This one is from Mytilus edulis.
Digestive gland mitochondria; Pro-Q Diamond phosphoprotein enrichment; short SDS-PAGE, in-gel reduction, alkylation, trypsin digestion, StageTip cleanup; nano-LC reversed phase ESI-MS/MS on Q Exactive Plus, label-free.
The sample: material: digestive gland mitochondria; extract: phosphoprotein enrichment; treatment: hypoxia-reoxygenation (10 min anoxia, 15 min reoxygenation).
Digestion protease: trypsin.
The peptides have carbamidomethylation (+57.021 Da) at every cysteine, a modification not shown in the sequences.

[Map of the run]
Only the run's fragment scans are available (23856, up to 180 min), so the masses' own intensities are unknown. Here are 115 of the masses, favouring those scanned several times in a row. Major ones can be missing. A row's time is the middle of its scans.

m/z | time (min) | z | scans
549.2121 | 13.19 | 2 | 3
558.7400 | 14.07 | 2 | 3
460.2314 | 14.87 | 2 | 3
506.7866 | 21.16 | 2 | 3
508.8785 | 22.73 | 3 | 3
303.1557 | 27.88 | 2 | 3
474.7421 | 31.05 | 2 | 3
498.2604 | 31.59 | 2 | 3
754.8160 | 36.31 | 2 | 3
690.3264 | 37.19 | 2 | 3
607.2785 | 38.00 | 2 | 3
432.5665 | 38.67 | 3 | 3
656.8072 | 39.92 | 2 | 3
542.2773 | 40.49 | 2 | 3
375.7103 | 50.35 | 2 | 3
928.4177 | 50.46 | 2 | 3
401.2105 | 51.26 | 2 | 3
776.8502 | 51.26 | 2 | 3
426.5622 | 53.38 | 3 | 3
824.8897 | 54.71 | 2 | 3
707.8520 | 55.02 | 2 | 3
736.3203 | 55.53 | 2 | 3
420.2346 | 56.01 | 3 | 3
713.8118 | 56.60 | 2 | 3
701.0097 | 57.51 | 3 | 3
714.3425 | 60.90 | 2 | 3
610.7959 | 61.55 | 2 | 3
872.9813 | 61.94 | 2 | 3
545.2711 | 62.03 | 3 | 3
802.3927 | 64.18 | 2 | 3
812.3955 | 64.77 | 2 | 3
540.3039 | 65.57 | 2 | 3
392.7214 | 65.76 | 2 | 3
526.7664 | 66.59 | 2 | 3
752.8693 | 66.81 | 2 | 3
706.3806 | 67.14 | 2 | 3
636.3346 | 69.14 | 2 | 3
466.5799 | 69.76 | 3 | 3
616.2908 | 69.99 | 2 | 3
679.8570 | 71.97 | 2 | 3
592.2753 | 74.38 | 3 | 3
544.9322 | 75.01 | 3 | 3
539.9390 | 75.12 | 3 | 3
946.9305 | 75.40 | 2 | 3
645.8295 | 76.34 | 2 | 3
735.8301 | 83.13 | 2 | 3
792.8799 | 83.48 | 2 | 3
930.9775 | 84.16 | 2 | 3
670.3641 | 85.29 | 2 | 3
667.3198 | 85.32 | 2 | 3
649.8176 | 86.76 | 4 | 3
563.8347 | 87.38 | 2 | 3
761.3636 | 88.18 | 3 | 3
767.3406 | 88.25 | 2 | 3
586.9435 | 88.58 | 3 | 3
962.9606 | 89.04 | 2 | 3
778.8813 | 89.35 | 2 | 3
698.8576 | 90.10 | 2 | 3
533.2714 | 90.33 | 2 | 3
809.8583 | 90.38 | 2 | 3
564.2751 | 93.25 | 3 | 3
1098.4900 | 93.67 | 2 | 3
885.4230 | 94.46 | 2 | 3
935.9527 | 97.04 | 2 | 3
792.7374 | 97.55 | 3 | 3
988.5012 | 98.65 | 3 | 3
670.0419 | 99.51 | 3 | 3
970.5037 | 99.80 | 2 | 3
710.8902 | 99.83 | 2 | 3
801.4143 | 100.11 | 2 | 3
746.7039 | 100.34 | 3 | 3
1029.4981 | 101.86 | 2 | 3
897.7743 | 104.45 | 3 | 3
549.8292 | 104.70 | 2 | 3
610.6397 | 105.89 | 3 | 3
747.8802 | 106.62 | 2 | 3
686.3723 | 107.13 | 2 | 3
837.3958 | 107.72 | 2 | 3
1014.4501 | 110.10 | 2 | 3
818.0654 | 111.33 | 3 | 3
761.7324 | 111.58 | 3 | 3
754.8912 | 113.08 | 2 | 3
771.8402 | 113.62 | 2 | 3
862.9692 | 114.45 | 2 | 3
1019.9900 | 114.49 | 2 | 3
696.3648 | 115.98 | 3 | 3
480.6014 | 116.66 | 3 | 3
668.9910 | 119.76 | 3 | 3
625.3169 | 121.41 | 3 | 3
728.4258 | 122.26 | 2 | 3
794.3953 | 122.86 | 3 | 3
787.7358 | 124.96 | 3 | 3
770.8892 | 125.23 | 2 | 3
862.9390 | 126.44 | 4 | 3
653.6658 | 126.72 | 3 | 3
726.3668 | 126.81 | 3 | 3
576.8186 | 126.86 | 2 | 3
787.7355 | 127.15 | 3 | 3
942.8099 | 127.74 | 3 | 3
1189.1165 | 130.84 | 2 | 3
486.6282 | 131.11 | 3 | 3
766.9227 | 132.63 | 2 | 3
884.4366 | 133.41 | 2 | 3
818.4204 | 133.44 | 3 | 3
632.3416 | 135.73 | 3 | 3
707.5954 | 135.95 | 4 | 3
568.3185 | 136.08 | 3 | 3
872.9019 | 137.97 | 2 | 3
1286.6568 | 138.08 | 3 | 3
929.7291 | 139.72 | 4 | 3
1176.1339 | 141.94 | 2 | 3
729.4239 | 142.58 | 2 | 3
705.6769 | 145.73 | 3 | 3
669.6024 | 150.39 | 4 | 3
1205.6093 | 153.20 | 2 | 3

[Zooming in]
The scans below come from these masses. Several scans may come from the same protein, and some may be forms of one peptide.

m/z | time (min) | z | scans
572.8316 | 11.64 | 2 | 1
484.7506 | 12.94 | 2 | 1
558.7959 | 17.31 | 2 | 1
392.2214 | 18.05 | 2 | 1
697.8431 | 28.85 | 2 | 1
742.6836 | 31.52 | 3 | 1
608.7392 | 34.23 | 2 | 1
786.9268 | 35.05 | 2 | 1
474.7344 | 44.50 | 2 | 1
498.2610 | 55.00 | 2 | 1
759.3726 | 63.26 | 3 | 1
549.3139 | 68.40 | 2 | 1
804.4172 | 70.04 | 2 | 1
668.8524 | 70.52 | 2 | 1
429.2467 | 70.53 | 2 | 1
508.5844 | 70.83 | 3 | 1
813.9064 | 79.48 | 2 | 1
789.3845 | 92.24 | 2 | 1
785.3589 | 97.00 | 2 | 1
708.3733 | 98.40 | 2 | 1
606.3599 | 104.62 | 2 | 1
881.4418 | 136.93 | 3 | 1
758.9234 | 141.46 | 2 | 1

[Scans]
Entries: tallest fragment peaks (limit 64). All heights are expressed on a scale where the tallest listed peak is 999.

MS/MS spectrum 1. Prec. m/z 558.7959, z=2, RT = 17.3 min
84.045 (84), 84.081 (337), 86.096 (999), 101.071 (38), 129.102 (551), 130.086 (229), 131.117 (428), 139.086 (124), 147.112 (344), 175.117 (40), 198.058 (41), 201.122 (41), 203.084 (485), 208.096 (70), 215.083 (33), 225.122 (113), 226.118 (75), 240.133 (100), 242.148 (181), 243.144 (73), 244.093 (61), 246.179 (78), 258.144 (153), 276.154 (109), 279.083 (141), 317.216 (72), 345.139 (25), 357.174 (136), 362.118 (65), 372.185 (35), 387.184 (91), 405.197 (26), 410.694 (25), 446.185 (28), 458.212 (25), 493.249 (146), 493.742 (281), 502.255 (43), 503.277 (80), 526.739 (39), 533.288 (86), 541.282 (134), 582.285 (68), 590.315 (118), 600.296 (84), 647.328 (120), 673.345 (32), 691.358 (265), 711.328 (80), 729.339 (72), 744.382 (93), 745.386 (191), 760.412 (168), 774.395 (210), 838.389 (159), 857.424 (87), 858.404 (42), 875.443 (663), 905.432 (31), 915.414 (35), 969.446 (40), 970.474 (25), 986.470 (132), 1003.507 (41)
Candidate: LQDLNKEEK - firm, 99%
Protein: NCAM (MEDL_59766, A0A8S3V2J9)
Matched peaks:
147.112: y1
276.154: y2
405.197: y3
533.288: y4
647.328: y5
760.412: y6
875.443: y7
1003.507: y8
502.255: y8++
242.148: b2
357.174: b3
970.474: b8
129.102: y1-H2O
130.086: y1-NH3
258.144: y2-H2O
387.184: y3-H2O
857.424: y7-H2O
858.404: y7-NH3
986.470: y8-NH3
493.249: y8-H2O++
493.742: y8-NH3++
225.122: b2-NH3
243.144: int. NK
244.093: int. QD
372.185: int. NKE
84.045: imm(E-H2O)
84.081: imm(K-NH3)
86.096: imm(L/I)
101.071: imm(Q)

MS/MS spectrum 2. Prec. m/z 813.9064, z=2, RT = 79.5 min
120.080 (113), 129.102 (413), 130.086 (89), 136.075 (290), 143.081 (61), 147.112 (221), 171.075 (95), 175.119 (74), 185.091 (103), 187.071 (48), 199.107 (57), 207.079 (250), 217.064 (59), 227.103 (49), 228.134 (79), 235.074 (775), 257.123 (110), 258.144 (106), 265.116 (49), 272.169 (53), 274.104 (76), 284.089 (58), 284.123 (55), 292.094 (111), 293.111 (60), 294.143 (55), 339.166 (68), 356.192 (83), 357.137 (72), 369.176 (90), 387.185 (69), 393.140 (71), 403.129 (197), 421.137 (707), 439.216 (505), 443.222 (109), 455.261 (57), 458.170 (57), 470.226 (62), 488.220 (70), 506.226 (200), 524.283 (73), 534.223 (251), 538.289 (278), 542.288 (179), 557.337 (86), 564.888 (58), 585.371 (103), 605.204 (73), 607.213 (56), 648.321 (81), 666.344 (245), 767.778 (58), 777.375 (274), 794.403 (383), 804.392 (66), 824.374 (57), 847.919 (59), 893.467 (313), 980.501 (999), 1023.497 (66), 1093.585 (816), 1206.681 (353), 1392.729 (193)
Candidate: M(+15.99)SGEILSVQQVYEK - firm, 99%
Protein: 60S ribosomal protein L18a (MEDL_65605, A0A8S3V934)
Matched peaks:
147.112: y1
439.216: y3
538.289: y4
666.344: y5
794.403: y6
893.467: y7
980.501: y8
1093.585: y9
1206.681: y10
1392.729: y12
235.074: b2
292.094: b3
421.137: b4
534.223: b5
129.102: y1-H2O
130.086: y1-NH3
258.144: y2-H2O
777.375: y6-NH3
171.075: b2-CH4SO
217.064: b2-H2O
357.137: b4-CH4SO
403.129: b4-H2O
470.226: b5-CH4SO
207.079: a2
393.140: a4
506.226: a5
187.071: int. GE
228.134: int. VQ
257.123: int. QQ
265.116: int. YE-CO
274.104: int. SGE
293.111: int. YE
356.192: int. VQQ
387.185: int. SGEI
443.222: int. SVQQ
455.261: int. VQQV
136.075: imm(Y)

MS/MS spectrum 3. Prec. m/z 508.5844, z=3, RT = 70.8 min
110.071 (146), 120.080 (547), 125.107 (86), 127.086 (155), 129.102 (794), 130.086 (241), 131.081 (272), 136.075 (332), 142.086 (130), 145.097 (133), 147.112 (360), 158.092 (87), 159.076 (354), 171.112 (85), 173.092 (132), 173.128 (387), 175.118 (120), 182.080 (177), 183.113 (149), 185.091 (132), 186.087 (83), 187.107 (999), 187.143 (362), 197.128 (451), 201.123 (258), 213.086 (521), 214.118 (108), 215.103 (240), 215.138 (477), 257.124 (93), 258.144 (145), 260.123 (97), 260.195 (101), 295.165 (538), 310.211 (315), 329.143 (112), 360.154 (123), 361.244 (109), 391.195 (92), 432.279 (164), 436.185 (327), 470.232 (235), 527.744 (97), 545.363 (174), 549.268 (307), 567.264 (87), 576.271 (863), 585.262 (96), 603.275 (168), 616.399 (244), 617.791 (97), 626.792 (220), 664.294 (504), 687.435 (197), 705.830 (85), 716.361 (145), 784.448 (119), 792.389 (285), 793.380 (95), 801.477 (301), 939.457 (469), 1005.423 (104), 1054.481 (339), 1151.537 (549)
Candidate: LSATPDFKDICEK - firm, 99%
Protein: E2.7.3.3 (MEDL_52161, A0A8S3U7C5)
Matched peaks:
147.112: y1
436.185: y3
549.268: y4
664.294: y5
792.389: y6
939.457: y7
470.232: y7++
1054.481: y8
527.744: y8++
1151.537: y9
576.271: y9++
626.792: y10++
705.830: y12++
201.123: b2
129.102: y1-H2O
130.086: y1-NH3
258.144: y2-H2O
567.264: y9-H2O++
617.791: y10-H2O++
183.113: b2-H2O
173.128: a2
131.081: int. SA-CO
145.097: int. AT-CO
159.076: int. SA
173.092: int. AT
185.091: int. PD-CO
213.086: int. PD
260.123: int. SAT
360.154: int. PDF
391.195: int. DFK
603.275: int. PDFKD
716.361: int. PDFKDI
120.080: imm(F)

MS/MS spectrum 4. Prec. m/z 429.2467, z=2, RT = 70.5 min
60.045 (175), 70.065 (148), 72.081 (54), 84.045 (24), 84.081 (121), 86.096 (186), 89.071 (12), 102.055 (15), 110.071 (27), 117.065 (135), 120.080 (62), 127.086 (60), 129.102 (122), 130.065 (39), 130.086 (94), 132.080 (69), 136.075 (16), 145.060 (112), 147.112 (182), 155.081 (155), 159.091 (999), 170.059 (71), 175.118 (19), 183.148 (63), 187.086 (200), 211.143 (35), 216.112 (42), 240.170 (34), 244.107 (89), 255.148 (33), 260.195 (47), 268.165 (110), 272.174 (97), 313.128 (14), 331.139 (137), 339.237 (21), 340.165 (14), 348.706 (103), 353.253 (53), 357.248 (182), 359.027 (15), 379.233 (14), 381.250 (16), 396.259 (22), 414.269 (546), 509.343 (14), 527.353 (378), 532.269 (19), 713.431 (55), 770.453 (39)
Candidate: SGWIGPIK - firm, 99%
Protein: NCAM (MEDL_59766, A0A8S3V2J9)
Matched peaks:
147.112: y1
260.195: y2
357.248: y3
414.269: y4
527.353: y5
713.431: y6
770.453: y7
145.060: b2
331.139: b3
129.102: y1-H2O
130.086: y1-NH3
339.237: y3-H2O
396.259: y4-H2O
348.706: y6-NH3++
313.128: b3-H2O
60.045: a1
117.065: a2
127.086: int. GP-CO
155.081: int. GP
183.148: int. PI-CO
211.143: int. PI
216.112: int. GW-CO
244.107: int. GW
268.165: int. IGP
381.250: int. IGPI
70.065: imm(P)
84.081: imm(K-NH3)
86.096: imm(L/I)
159.091: imm(W)

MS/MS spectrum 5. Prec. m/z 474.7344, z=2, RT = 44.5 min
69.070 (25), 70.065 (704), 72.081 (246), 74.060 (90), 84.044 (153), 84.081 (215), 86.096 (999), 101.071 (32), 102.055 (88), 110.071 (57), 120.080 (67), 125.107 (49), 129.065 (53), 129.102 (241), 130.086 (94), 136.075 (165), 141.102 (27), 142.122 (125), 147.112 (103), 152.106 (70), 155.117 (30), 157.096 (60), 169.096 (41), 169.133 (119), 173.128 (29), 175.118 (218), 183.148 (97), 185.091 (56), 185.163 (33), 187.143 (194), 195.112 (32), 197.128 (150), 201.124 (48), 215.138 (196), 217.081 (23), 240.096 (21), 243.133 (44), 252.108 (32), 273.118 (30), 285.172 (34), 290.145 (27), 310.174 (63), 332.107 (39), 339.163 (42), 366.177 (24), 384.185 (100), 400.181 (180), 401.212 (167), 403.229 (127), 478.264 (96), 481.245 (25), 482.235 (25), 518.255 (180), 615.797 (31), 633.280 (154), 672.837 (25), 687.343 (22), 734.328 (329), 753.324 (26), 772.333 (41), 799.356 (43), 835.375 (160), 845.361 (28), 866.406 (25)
Candidate: LTTDDIDR - firm, 99%
Protein: Calretinin,Secretagogin,Calbindin,Calbindin-32 (MEDL_10893, A0A8S3QH27)
Matched peaks:
175.118: y1
290.145: y2
403.229: y3
518.255: y4
633.280: y5
734.328: y6
835.375: y7
215.138: b2
273.118: y2-NH3
197.128: b2-H2O
187.143: a2
332.107: int. TDD
74.060: imm(T)
86.096: imm(L/I)

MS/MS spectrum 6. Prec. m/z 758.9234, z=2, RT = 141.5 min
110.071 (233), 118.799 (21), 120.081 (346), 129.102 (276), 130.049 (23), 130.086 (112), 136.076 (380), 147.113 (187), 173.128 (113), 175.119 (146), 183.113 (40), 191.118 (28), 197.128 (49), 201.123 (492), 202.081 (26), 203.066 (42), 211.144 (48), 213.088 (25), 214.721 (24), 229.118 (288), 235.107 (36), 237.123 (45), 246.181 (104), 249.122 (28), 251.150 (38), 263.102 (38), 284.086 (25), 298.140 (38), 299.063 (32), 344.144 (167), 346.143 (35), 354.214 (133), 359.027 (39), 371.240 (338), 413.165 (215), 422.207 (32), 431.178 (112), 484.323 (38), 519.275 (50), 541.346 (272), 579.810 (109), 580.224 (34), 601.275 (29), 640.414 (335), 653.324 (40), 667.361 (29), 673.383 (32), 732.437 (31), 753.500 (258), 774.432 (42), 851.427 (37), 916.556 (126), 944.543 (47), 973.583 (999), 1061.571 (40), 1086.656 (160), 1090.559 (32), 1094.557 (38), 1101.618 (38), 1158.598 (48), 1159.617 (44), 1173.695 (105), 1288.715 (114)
Candidate: DLDSIGYIVGIPVR - firm, 99%
Protein: PROM1 (MEDL_3376, A0A8S3Q1D8)
Matched peaks:
175.119: y1
371.240: y3
484.323: y4
541.346: y5
640.414: y6
753.500: y7
916.556: y8
973.583: y9
1086.656: y10
1173.695: y11
1288.715: y12
229.118: b2
344.144: b3
431.178: b4
601.275: b6
354.214: y3-NH3
413.165: b4-H2O
201.123: a2
197.128: int. PV
203.066: int. DS
211.144: int. IP
136.076: imm(Y)

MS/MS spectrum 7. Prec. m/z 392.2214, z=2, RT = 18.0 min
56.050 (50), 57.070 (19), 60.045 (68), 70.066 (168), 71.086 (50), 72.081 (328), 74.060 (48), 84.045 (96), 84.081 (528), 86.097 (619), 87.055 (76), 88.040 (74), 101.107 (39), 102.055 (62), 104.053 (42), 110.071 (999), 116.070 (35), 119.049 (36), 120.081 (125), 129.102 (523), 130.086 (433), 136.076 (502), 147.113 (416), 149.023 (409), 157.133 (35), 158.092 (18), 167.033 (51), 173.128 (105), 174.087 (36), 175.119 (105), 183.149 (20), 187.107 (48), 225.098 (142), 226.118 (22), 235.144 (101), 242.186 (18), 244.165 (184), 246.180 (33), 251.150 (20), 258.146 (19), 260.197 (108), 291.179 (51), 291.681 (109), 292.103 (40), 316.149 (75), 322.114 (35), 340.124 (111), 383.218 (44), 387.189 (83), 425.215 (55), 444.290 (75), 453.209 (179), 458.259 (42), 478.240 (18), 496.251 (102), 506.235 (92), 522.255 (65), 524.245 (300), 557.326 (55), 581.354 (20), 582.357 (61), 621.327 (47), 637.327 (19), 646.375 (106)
Candidate: HSDLALK - firm, 98%
Protein: UspA domain-containing protein (MEDL_8814, A0A8S3QCG3)
Matched peaks:
147.113: y1
260.197: y2
646.375: y6
225.098: b2
340.124: b3
453.209: b4
524.245: b5
637.327: b6
129.102: y1-H2O
130.086: y1-NH3
242.186: y2-H2O
322.114: b3-H2O
506.235: b5-H2O
425.215: a4
496.251: a5
383.218: precursor-H2O++
316.149: int. SDL
387.189: int. SDLA
60.045: imm(S)
84.081: imm(K-NH3)
86.097: imm(L/I)
88.040: imm(D)
101.107: imm(K)
110.071: imm(H)

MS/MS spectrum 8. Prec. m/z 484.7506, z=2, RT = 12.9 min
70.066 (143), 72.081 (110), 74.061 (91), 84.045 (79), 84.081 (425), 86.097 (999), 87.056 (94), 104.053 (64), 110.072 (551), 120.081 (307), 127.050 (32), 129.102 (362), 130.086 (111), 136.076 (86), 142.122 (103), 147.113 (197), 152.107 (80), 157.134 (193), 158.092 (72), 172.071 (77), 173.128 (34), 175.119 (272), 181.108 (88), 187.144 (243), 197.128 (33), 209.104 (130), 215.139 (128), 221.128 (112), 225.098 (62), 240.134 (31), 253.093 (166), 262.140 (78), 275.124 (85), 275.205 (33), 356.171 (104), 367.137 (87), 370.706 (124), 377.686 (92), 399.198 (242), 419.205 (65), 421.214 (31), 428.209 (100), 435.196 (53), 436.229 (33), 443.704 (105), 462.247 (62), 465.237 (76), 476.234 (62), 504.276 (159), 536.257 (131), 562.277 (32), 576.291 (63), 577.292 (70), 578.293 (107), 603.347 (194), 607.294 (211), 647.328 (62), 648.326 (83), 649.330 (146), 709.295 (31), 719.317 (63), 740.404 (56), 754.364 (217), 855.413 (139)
Candidate: LTFAHHDK - firm, 99%
Protein: E2.7.3.3 (MEDL_52161, A0A8S3U7C5)
Matched peaks:
147.113: y1
262.140: y2
399.198: y3
536.257: y4
607.294: y5
754.364: y6
377.686: y6++
855.413: y7
428.209: y7++
215.139: b2
129.102: y1-H2O
130.086: y1-NH3
419.205: y7-H2O++
197.128: b2-H2O
187.144: a2
476.234: precursor-NH3++
181.108: int. AH-CO
209.104: int. AH
225.098: int. HD-CO
253.093: int. HD
275.124: int. HH
356.171: int. FAH
74.061: imm(T)
84.081: imm(K-NH3)
86.097: imm(L/I)
110.072: imm(H)
120.081: imm(F)

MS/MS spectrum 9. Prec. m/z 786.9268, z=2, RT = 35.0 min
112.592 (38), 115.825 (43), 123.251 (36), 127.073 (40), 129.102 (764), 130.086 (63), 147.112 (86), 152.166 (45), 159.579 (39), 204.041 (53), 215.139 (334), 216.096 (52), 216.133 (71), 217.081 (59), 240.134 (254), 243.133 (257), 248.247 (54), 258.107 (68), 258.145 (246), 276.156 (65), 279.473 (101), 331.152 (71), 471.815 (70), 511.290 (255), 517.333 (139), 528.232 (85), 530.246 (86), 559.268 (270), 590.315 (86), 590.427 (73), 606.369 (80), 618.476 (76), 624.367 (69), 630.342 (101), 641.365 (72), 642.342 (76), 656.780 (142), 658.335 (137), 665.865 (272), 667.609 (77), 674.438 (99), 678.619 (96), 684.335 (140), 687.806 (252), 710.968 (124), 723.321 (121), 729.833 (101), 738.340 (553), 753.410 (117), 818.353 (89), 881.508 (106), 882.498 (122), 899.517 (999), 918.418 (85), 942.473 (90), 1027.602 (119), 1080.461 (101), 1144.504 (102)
Candidate: IESSEKPLGDKLEK - good, 90%
Protein: NCAM (MEDL_59766, A0A8S3V2J9)
Matched peaks:
147.112: y1
276.156: y2
517.333: y4
899.517: y8
1027.602: y9
665.865: y12++
243.133: b2
129.102: y1-H2O
130.086: y1-NH3
258.145: y2-H2O
881.508: y8-H2O
882.498: y8-NH3
528.232: b5-H2O
215.139: a2
624.367: int. PLGDKL

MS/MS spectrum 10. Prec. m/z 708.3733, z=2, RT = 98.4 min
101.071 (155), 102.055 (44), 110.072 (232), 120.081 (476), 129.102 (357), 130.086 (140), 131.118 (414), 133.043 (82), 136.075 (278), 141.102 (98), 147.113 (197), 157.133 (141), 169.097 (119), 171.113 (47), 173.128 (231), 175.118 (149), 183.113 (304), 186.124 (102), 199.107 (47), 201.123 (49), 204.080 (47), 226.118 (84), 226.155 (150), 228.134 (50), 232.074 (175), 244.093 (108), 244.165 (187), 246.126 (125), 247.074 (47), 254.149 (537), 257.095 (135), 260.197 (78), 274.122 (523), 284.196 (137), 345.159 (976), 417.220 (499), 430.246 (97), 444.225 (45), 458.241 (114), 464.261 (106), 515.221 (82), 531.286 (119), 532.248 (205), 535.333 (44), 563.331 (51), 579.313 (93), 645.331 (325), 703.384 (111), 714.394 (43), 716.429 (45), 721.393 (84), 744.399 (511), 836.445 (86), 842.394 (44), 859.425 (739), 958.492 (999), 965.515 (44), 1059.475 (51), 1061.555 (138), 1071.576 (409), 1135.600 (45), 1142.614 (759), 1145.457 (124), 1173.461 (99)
Candidate: LCAIVDVIDQNR - good, 90%
Protein: Large ribosomal subunit protein eL14 (MEDL_40160, A0A8S3T0N7)
Matched peaks:
175.118: y1
417.220: y3
532.248: y4
645.331: y5
744.399: y6
859.425: y7
958.492: y8
1071.576: y9
1142.614: y10
274.122: b2
345.159: b3
458.241: b4
515.221: y4-NH3
842.394: y7-NH3
246.126: a2
430.246: a4
204.080: int. CA-CO
232.074: int. CA
244.093: int. DQ
284.196: int. AIV
444.225: int. CAIV
101.071: imm(Q)
133.043: imm(C(cam))

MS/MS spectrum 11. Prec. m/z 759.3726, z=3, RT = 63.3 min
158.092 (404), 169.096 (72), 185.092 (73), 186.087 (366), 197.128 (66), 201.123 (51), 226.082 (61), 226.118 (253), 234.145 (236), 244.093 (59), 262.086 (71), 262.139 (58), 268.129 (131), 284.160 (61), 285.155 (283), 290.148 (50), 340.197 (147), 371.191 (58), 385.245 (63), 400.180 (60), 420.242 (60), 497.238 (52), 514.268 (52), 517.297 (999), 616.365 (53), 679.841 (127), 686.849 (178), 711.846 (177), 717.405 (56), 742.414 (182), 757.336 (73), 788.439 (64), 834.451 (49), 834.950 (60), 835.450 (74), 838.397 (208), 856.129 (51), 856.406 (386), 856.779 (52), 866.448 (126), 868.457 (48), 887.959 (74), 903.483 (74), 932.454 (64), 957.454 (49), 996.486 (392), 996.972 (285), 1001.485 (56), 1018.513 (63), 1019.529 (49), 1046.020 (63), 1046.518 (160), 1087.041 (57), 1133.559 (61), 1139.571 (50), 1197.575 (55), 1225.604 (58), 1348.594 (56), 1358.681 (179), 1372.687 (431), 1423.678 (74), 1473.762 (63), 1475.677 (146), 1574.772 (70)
Candidate: NAVGCSLTTPEKDDATVPSVSK - firm, 99%
Protein: Uncharacterized protein (MEDL_13885, A0A8S3QTR5)
Matched peaks:
234.145: y2
420.242: y4
517.297: y5
616.365: y6
717.405: y7
788.439: y8
903.483: y9
1018.513: y10
1372.687: y13
686.849: y13++
1473.762: y14
1574.772: y15
887.959: y17++
996.486: y19++
1046.020: y20++
186.087: b2
285.155: b3
1001.485: b10
835.450: y16-H2O++
268.129: b3-NH3
158.092: a2
185.092: int. PS
197.128: int. VP
201.123: int. SL
284.160: int. VPS
371.191: int. PSVS

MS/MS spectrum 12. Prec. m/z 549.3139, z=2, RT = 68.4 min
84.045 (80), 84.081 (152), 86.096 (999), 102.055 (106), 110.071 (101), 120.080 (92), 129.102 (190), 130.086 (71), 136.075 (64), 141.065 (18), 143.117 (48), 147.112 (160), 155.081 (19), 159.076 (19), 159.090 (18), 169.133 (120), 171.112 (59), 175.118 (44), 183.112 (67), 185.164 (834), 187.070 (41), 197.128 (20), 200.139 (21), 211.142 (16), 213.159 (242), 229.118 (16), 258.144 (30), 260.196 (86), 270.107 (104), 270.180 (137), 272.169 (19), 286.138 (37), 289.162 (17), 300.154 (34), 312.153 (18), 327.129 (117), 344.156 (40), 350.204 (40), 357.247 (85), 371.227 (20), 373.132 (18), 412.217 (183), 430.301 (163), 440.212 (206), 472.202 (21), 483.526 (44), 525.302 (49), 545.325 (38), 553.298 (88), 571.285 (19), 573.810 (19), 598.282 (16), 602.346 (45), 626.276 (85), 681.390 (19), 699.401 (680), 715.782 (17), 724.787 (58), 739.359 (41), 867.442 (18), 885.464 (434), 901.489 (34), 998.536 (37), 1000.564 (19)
Candidate: VIGEPGDGIIK - firm, 99%
Protein: UspA domain-containing protein (MEDL_8814, A0A8S3QCG3)
Matched peaks:
147.112: y1
260.196: y2
430.301: y4
545.325: y5
602.346: y6
699.401: y7
350.204: y7++
885.464: y9
213.159: b2
270.180: b3
553.298: b6
129.102: y1-H2O
130.086: y1-NH3
681.390: y7-H2O
185.164: a2
525.302: a6
143.117: int. IG-CO
155.081: int. PG
159.076: int. GE-CO
171.112: int. IG
187.070: int. GE
270.107: int. PGD
286.138: int. DGI
300.154: int. IGE
327.129: int. PGDG
440.212: int. PGDGI
84.045: imm(E-H2O)
84.081: imm(K-NH3)
86.096: imm(L/I)
102.055: imm(E)

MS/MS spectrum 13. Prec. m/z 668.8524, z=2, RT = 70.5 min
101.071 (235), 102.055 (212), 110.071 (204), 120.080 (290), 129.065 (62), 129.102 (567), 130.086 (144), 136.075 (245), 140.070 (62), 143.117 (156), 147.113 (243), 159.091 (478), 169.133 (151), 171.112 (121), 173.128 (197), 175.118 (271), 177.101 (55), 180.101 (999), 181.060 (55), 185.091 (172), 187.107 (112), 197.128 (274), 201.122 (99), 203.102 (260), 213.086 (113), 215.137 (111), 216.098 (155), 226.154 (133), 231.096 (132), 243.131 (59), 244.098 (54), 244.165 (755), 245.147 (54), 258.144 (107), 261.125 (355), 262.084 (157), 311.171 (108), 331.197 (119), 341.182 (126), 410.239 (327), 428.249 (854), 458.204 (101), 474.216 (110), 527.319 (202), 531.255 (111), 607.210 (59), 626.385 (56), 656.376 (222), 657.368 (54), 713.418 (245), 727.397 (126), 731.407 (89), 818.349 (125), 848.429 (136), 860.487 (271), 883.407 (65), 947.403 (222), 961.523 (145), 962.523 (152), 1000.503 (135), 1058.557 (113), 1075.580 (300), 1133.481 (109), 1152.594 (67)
Candidate: none found

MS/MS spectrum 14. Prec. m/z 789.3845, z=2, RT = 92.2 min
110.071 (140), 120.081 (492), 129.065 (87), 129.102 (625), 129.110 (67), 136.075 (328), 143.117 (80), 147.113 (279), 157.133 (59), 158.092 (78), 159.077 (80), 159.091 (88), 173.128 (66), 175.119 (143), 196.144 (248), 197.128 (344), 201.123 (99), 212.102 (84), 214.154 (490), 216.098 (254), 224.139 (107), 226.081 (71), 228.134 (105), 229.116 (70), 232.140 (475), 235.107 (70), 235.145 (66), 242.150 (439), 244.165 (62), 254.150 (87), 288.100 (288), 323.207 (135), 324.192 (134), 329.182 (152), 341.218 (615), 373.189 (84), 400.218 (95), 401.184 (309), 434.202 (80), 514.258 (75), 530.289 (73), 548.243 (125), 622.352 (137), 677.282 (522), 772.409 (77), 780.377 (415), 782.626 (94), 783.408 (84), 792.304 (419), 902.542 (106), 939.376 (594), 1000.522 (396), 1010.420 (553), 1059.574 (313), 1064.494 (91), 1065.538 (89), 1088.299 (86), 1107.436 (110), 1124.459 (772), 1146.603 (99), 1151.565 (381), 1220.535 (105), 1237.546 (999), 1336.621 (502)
Candidate: QLVLNAFDENSDGR - firm, 99%
Protein: Calretinin,Secretagogin,Calbindin,Calbindin-32 (MEDL_10893, A0A8S3QH27)
Matched peaks:
175.119: y1
232.140: y2
434.202: y4
548.243: y5
677.282: y6
792.304: y7
939.376: y8
1010.420: y9
1124.459: y10
1237.546: y11
1336.621: y12
242.150: b2
341.218: b3
158.092: y1-NH3
1107.436: y10-NH3
224.139: b2-H2O
323.207: b3-H2O
324.192: b3-NH3
622.352: b6-NH3
214.154: a2
780.377: precursor-H2O++
228.134: int. LN
120.081: imm(F)

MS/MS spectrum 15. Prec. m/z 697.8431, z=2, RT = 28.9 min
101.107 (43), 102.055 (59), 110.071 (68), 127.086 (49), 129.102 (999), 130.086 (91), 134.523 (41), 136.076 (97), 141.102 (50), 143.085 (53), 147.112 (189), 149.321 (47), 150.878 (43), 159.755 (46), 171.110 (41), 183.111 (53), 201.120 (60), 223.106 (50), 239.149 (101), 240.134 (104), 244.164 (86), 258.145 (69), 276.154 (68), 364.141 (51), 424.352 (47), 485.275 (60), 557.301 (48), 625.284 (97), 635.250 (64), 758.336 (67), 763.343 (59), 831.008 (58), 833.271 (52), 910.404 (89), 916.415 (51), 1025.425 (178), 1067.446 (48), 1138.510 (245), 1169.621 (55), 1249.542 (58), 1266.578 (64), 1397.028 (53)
Candidate: KQLDFKDDEEK - firm, 99%
Protein: NCAM (MEDL_59766, A0A8S3V2J9)
Matched peaks:
147.112: y1
276.154: y2
635.250: y5
763.343: y6
910.404: y7
1025.425: y8
1138.510: y9
1266.578: y10
485.275: b4
129.102: y1-H2O
130.086: y1-NH3
258.145: y2-H2O
1249.542: y10-NH3
625.284: y10-NH3++
239.149: b2-H2O
240.134: b2-NH3
101.107: a1
102.055: imm(E)

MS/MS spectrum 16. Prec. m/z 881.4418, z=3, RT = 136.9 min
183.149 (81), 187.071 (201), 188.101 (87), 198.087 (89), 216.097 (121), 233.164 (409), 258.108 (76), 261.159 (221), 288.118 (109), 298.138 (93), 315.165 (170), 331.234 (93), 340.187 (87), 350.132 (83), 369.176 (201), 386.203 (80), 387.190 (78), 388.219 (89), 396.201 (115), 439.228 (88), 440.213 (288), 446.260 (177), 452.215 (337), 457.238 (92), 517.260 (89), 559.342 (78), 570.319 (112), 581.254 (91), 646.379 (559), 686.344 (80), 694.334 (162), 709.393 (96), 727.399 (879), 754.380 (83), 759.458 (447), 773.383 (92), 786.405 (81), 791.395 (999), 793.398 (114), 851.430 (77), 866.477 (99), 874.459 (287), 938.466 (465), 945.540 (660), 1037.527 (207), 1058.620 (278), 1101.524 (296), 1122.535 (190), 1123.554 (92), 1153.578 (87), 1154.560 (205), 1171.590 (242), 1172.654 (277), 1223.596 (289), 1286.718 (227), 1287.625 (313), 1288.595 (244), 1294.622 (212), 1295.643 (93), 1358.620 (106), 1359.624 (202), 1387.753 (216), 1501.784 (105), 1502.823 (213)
Candidate: QSVAALNSLTGELAGEYFPLEGM(+15.99)TK - firm, 99%
Protein: E2.7.3.3 (MEDL_52161, A0A8S3U7C5)
Matched peaks:
452.215: y4
581.254: y5
694.334: y6
791.395: y7
396.201: y7++
938.466: y8
1101.524: y9
1358.620: y12
216.097: b2
315.165: b3
386.203: b4
457.238: b5
570.319: b6
1171.590: b12
388.219: y4-CH4SO
517.260: y5-CH4SO
727.399: y7-CH4SO
773.383: y7-H2O
387.190: y7-H2O++
874.459: y8-CH4SO
1037.527: y9-CH4SO
1223.596: y11-CH4SO
1294.622: y12-CH4SO
198.087: b2-H2O
298.138: b3-NH3
369.176: b4-NH3
439.228: b5-H2O
440.213: b5-NH3
866.477: b9-H2O
1153.578: b12-H2O
1154.560: b12-NH3
188.101: a2
258.108: int. AGE
288.118: int. TGE
340.187: int. PLE
350.132: int. GEY

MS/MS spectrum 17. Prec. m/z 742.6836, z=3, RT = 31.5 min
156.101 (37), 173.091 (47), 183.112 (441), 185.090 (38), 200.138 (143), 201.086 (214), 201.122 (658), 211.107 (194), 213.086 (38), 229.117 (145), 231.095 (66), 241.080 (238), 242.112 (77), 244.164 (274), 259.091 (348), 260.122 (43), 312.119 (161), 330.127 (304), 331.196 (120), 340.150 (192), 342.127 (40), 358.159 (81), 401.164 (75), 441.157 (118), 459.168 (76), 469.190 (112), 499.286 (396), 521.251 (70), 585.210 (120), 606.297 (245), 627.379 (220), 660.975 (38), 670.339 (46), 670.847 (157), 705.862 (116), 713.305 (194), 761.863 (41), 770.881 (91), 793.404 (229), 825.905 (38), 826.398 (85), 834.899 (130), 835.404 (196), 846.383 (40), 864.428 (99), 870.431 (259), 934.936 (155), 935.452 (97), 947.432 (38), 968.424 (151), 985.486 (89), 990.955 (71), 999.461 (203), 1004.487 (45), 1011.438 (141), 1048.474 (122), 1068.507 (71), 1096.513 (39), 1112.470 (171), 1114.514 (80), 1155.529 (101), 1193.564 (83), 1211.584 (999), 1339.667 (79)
Candidate: EVEEAEEAKPEDQDKPASPK - firm, 99%
Protein: a variant or close relative of NCAM (MEDL_59766, A0A8S3V2J9)
Matched peaks:
244.164: y2
331.196: y3
499.286: y5
627.379: y6
985.486: y9
1211.584: y11
606.297: y11++
1339.667: y12
670.339: y12++
705.862: y13++
834.899: y15++
870.431: y16++
934.936: y17++
999.461: y18++
229.117: b2
358.159: b3
1096.513: y10-H2O
1193.564: y11-H2O
761.863: y14-NH3++
825.905: y15-H2O++
826.398: y15-NH3++
990.955: y18-NH3++
211.107: b2-H2O
340.150: b3-H2O
469.190: b4-H2O
201.122: a2
173.091: int. EA-CO
185.090: int. SP
200.138: int. AK
201.086: int. EA
231.095: int. EE-CO
241.080: int. EE-H2O
259.091: int. EE
312.119: int. EEA-H2O
330.127: int. EEA
342.127: int. PED
401.164: int. AEEA
459.168: int. EEAE
585.210: int. PEDQD
713.305: int. PEDQDK
835.404: y15++ isotope

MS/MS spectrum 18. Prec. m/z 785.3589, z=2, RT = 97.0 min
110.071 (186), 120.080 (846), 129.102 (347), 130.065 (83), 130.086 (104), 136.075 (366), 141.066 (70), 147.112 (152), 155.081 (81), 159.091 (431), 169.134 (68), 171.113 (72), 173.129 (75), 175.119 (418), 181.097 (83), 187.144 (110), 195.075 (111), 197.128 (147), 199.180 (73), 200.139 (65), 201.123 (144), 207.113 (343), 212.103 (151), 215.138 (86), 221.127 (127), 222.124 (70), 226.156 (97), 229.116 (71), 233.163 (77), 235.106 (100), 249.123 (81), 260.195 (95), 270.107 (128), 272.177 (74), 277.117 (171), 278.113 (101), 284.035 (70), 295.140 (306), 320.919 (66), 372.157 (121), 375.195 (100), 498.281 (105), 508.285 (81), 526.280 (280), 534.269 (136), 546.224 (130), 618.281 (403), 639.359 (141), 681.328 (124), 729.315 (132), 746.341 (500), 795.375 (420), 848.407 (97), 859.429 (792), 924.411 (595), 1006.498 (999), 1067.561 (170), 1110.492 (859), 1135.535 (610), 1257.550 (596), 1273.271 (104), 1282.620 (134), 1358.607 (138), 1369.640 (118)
Candidate: NPTFWENFSSGQR - firm, 99%
Protein: G-protein coupled receptors family 1 profile domain-containing protein (MEDL_31165, A0A8S3SDB2)
Matched peaks:
175.119: y1
534.269: y5
681.328: y6
795.375: y7
924.411: y8
1110.492: y9
1257.550: y10
1358.607: y11
212.103: b2
195.075: b2-NH3
295.140: b3-H2O
120.080: imm(F)
159.091: imm(W)

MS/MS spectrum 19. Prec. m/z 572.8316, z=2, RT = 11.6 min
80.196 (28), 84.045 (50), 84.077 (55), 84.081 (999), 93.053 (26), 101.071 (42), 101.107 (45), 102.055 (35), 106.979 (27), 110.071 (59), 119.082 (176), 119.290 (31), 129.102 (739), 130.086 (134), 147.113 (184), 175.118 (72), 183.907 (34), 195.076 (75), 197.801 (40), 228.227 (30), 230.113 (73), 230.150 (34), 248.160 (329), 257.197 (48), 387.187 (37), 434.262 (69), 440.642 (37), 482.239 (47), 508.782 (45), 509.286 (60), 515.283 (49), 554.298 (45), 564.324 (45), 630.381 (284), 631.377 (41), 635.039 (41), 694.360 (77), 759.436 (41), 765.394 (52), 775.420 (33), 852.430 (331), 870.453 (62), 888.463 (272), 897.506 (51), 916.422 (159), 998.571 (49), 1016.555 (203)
Candidate: KKEEPVSVTK - firm, 99%
Protein: NCAM (MEDL_59766, A0A8S3V2J9)
Matched peaks:
147.113: y1
248.160: y2
434.262: y4
630.381: y6
759.436: y7
888.463: y8
1016.555: y9
508.782: y9++
257.197: b2
515.283: b4
897.506: b8
998.571: b9
129.102: y1-H2O
130.086: y1-NH3
230.150: y2-H2O
870.453: y8-H2O
101.107: a1
564.324: precursor-NH3++
387.187: int. KEE
84.045: imm(E-H2O)
84.081: imm(K-NH3)
102.055: imm(E)

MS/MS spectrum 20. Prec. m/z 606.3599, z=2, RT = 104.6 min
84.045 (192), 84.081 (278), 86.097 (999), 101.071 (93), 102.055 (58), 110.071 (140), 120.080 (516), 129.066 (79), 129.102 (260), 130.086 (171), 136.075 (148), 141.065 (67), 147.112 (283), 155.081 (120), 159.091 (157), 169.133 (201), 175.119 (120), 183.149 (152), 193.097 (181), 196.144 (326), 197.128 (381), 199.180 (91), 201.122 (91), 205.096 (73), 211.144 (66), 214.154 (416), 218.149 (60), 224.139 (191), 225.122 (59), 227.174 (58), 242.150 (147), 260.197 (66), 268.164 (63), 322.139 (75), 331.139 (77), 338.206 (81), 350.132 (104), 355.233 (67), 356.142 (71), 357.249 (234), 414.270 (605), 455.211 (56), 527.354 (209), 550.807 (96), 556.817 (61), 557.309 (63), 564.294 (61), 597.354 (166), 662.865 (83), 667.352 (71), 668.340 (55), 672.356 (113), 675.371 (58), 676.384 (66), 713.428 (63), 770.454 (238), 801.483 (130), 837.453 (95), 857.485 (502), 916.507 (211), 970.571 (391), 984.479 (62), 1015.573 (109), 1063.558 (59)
Against scan 4, this peptide measures about 354.23 Da heavier. Recurring here: scan 4's y1, y2, y3, y4, y5, y6 and y7.
Candidate: QLLSGWIGPIK - firm, 99%
Protein: NCAM (MEDL_59766, A0A8S3V2J9)
Matched peaks:
147.112: y1
260.197: y2
357.249: y3
414.270: y4
527.354: y5
713.428: y6
770.454: y7
857.485: y8
970.571: y9
242.150: b2
355.233: b3
129.102: y1-H2O
130.086: y1-NH3
224.139: b2-H2O
225.122: b2-NH3
338.206: b3-NH3
667.352: b6-H2O
668.340: b6-NH3
837.453: b8-H2O
101.071: a1
214.154: a2
597.354: precursor-H2O++
155.081: int. GP
183.149: int. PI-CO
199.180: int. LL-CO
201.122: int. LS
211.144: int. PI
227.174: int. LL
268.164: int. IGP
331.139: int. SGW
84.045: imm(Q-NH3)
84.081: imm(K-NH3)
86.097: imm(L/I)
159.091: imm(W)

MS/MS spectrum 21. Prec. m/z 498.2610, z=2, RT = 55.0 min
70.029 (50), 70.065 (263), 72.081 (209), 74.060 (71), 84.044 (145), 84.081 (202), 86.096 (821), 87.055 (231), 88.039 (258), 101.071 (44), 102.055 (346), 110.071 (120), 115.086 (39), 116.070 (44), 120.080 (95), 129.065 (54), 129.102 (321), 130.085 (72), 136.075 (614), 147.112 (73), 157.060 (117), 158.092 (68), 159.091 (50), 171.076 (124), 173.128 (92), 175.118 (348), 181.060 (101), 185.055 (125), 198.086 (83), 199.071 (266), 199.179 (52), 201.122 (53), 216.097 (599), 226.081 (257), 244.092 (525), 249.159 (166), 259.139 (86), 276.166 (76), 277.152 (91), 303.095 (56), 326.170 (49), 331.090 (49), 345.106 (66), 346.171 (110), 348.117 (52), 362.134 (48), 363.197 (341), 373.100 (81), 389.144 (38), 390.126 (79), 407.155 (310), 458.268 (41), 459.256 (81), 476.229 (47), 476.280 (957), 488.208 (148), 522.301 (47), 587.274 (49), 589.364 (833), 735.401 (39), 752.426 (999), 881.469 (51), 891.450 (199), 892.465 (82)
Candidate: NEYILSTR - firm, 99%
Protein: E2.7.3.3 (MEDL_52161, A0A8S3U7C5)
Matched peaks:
175.118: y1
276.166: y2
363.197: y3
476.280: y4
589.364: y5
752.426: y6
881.469: y7
244.092: b2
407.155: b3
158.092: y1-NH3
259.139: y2-NH3
346.171: y3-NH3
458.268: y4-H2O
459.256: y4-NH3
735.401: y6-NH3
226.081: b2-H2O
389.144: b3-H2O
390.126: b3-NH3
87.055: a1
216.097: a2
173.128: int. LS-CO
201.122: int. LS
249.159: int. YI-CO
277.152: int. YI
74.060: imm(T)
84.044: imm(E-H2O)
86.096: imm(L/I)
102.055: imm(E)
136.075: imm(Y)

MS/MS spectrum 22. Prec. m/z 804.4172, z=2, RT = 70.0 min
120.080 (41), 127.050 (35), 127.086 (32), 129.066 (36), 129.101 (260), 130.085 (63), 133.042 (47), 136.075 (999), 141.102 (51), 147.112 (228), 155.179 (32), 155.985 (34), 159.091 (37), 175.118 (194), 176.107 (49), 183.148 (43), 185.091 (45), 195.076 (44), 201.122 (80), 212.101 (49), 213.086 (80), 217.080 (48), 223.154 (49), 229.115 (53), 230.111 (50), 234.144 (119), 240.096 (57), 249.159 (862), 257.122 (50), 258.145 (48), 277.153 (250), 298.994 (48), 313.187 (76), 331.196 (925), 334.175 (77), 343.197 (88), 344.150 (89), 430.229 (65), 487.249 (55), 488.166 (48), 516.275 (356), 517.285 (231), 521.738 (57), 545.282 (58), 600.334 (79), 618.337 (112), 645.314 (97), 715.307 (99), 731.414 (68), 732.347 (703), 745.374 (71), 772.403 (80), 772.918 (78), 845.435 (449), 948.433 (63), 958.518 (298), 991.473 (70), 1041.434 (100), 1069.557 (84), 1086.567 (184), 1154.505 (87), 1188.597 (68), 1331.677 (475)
Candidate: YLGSTQLISEGQPSK - firm, 99%
Protein: Amyloid-beta A4 protein-binding family A member 1,Amyloid-beta A4 protein-binding family A member 3,Protein lin-10,Amyloid-beta A4 protein-binding family A member 2 (MEDL_37199, A0A8S3SZ58)
Matched peaks:
147.112: y1
234.144: y2
331.196: y3
516.275: y5
645.314: y6
732.347: y7
845.435: y8
958.518: y9
1086.567: y10
1331.677: y13
277.153: b2
334.175: b3
129.101: y1-H2O
130.085: y1-NH3
313.187: y3-H2O
1069.557: y10-NH3
249.159: a2
185.091: int. PS
201.122: int. IS
212.101: int. TQ-H2O
217.080: int. SE
230.111: int. TQ
258.145: int. LGS
343.197: int. TQL
430.229: int. STQL
136.075: imm(Y)

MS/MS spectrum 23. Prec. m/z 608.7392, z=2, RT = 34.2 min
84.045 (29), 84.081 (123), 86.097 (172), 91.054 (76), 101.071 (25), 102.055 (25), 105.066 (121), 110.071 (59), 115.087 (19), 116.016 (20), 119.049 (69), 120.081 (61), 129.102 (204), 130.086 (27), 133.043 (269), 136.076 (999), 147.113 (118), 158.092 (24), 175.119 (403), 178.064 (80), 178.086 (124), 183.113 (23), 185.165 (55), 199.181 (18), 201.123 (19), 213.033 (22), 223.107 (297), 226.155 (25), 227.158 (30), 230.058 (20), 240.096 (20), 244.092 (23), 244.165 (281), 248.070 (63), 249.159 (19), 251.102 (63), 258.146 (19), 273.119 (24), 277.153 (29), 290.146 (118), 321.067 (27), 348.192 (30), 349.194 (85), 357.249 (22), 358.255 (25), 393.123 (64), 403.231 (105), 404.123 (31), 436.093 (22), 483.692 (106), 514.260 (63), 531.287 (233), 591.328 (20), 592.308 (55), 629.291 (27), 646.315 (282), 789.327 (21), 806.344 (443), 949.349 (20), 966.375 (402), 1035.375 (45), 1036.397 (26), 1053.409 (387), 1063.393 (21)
Candidate: YSCCDQIDR - firm, 99%
Protein: Uncharacterized protein (MEDL_13885, A0A8S3QTR5)
Matched peaks:
175.119: y1
290.146: y2
403.231: y3
531.287: y4
646.315: y5
806.344: y6
966.375: y7
483.692: y7++
1053.409: y8
251.102: b2
158.092: y1-NH3
273.119: y2-NH3
514.260: y4-NH3
629.291: y5-NH3
949.349: y7-NH3
393.123: b3-H2O
223.107: a2
230.058: int. SC-H2O
244.092: int. DQ
248.070: int. SC
321.067: int. CC
404.123: int. CDQ
436.093: int. CCD
84.045: imm(Q-NH3)
86.097: imm(L/I)
101.071: imm(Q)
133.043: imm(C(cam))
136.076: imm(Y)

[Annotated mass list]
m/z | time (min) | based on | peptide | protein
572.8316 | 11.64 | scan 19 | KKEEPVSVTK | NCAM (A0A8S3V2J9)
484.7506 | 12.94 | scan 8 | LTFAHHDK | E2.7.3.3 (A0A8S3U7C5)
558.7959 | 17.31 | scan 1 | LQDLNKEEK | NCAM (A0A8S3V2J9)
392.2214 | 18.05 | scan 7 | HSDLALK | UspA domain-containing protein (A0A8S3QCG3)
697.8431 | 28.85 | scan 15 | KQLDFKDDEEK | NCAM (A0A8S3V2J9)
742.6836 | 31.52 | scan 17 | EVEEAEEAKPEDQDKPASPK | a variant or close relative of NCAM (A0A8S3V2J9)
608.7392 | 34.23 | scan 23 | YSCCDQIDR | Uncharacterized protein (A0A8S3QTR5)
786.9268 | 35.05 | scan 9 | IESSEKPLGDKLEK | NCAM (A0A8S3V2J9)
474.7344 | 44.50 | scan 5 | LTTDDIDR | Calretinin,Secretagogin,Calbindin,Calbindin-32 (A0A8S3QH27)
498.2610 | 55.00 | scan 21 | NEYILSTR | E2.7.3.3 (A0A8S3U7C5)
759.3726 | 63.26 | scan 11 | NAVGCSLTTPEKDDATVPSVSK | Uncharacterized protein (A0A8S3QTR5)
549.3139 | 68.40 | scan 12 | VIGEPGDGIIK | UspA domain-containing protein (A0A8S3QCG3)
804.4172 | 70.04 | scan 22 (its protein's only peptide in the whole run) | YLGSTQLISEGQPSK | Amyloid-beta A4 protein-binding family A member 1,Amyloid-beta A4 protein-binding family A member 3,Protein lin-10,Amyloid-beta A4 protein-binding family A member 2 (A0A8S3SZ58) (rests on one peptide)
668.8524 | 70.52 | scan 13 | unlabelled | -
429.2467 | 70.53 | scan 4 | SGWIGPIK | NCAM (A0A8S3V2J9)
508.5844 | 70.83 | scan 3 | LSATPDFKDICEK | E2.7.3.3 (A0A8S3U7C5)
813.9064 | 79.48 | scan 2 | M(+15.99)SGEILSVQQVYEK | 60S ribosomal protein L18a (A0A8S3V934)
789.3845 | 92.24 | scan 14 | QLVLNAFDENSDGR | Calretinin,Secretagogin,Calbindin,Calbindin-32 (A0A8S3QH27)
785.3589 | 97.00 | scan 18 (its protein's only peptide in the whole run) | NPTFWENFSSGQR | G-protein coupled receptors family 1 profile domain-containing protein (A0A8S3SDB2) (rests on one peptide)
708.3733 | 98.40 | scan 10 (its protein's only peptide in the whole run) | LCAIVDVIDQNR | Large ribosomal subunit protein eL14 (A0A8S3T0N7) (rests on one peptide)
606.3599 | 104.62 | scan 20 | QLLSGWIGPIK | NCAM (A0A8S3V2J9)
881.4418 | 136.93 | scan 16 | QSVAALNSLTGELAGEYFPLEGM(+15.99)TK | E2.7.3.3 (A0A8S3U7C5)
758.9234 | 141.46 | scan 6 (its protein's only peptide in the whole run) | DLDSIGYIVGIPVR | PROM1 (A0A8S3Q1D8) (rests on one peptide)

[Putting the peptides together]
- Scans 1, 4, 9, 15, 17, 19 and 20: 7 peptides of NCAM (MEDL_59766, A0A8S3V2J9) or of its close relatives.
- Scans 3, 8, 16 and 21: 4 peptides of E2.7.3.3 (MEDL_52161, A0A8S3U7C5). These scans cover residues 110-117, 144-168, 250-257 and 283-295 of its 352 residues.
- Scans 5 and 14: 2 peptides of Calretinin,Secretagogin,Calbindin,Calbindin-32 (MEDL_10893, A0A8S3QH27). These scans cover residues 82-95 and 228-235 of its 320 residues.
- Scans 7 and 12: 2 peptides of UspA domain-containing protein (MEDL_8814, A0A8S3QCG3). These scans cover residues 20-26 and 101-111 of its 156 residues.
- Scans 11 and 23: 2 peptides of Uncharacterized protein (MEDL_13885, A0A8S3QTR5). These scans cover residues 44-74 of its 285 residues.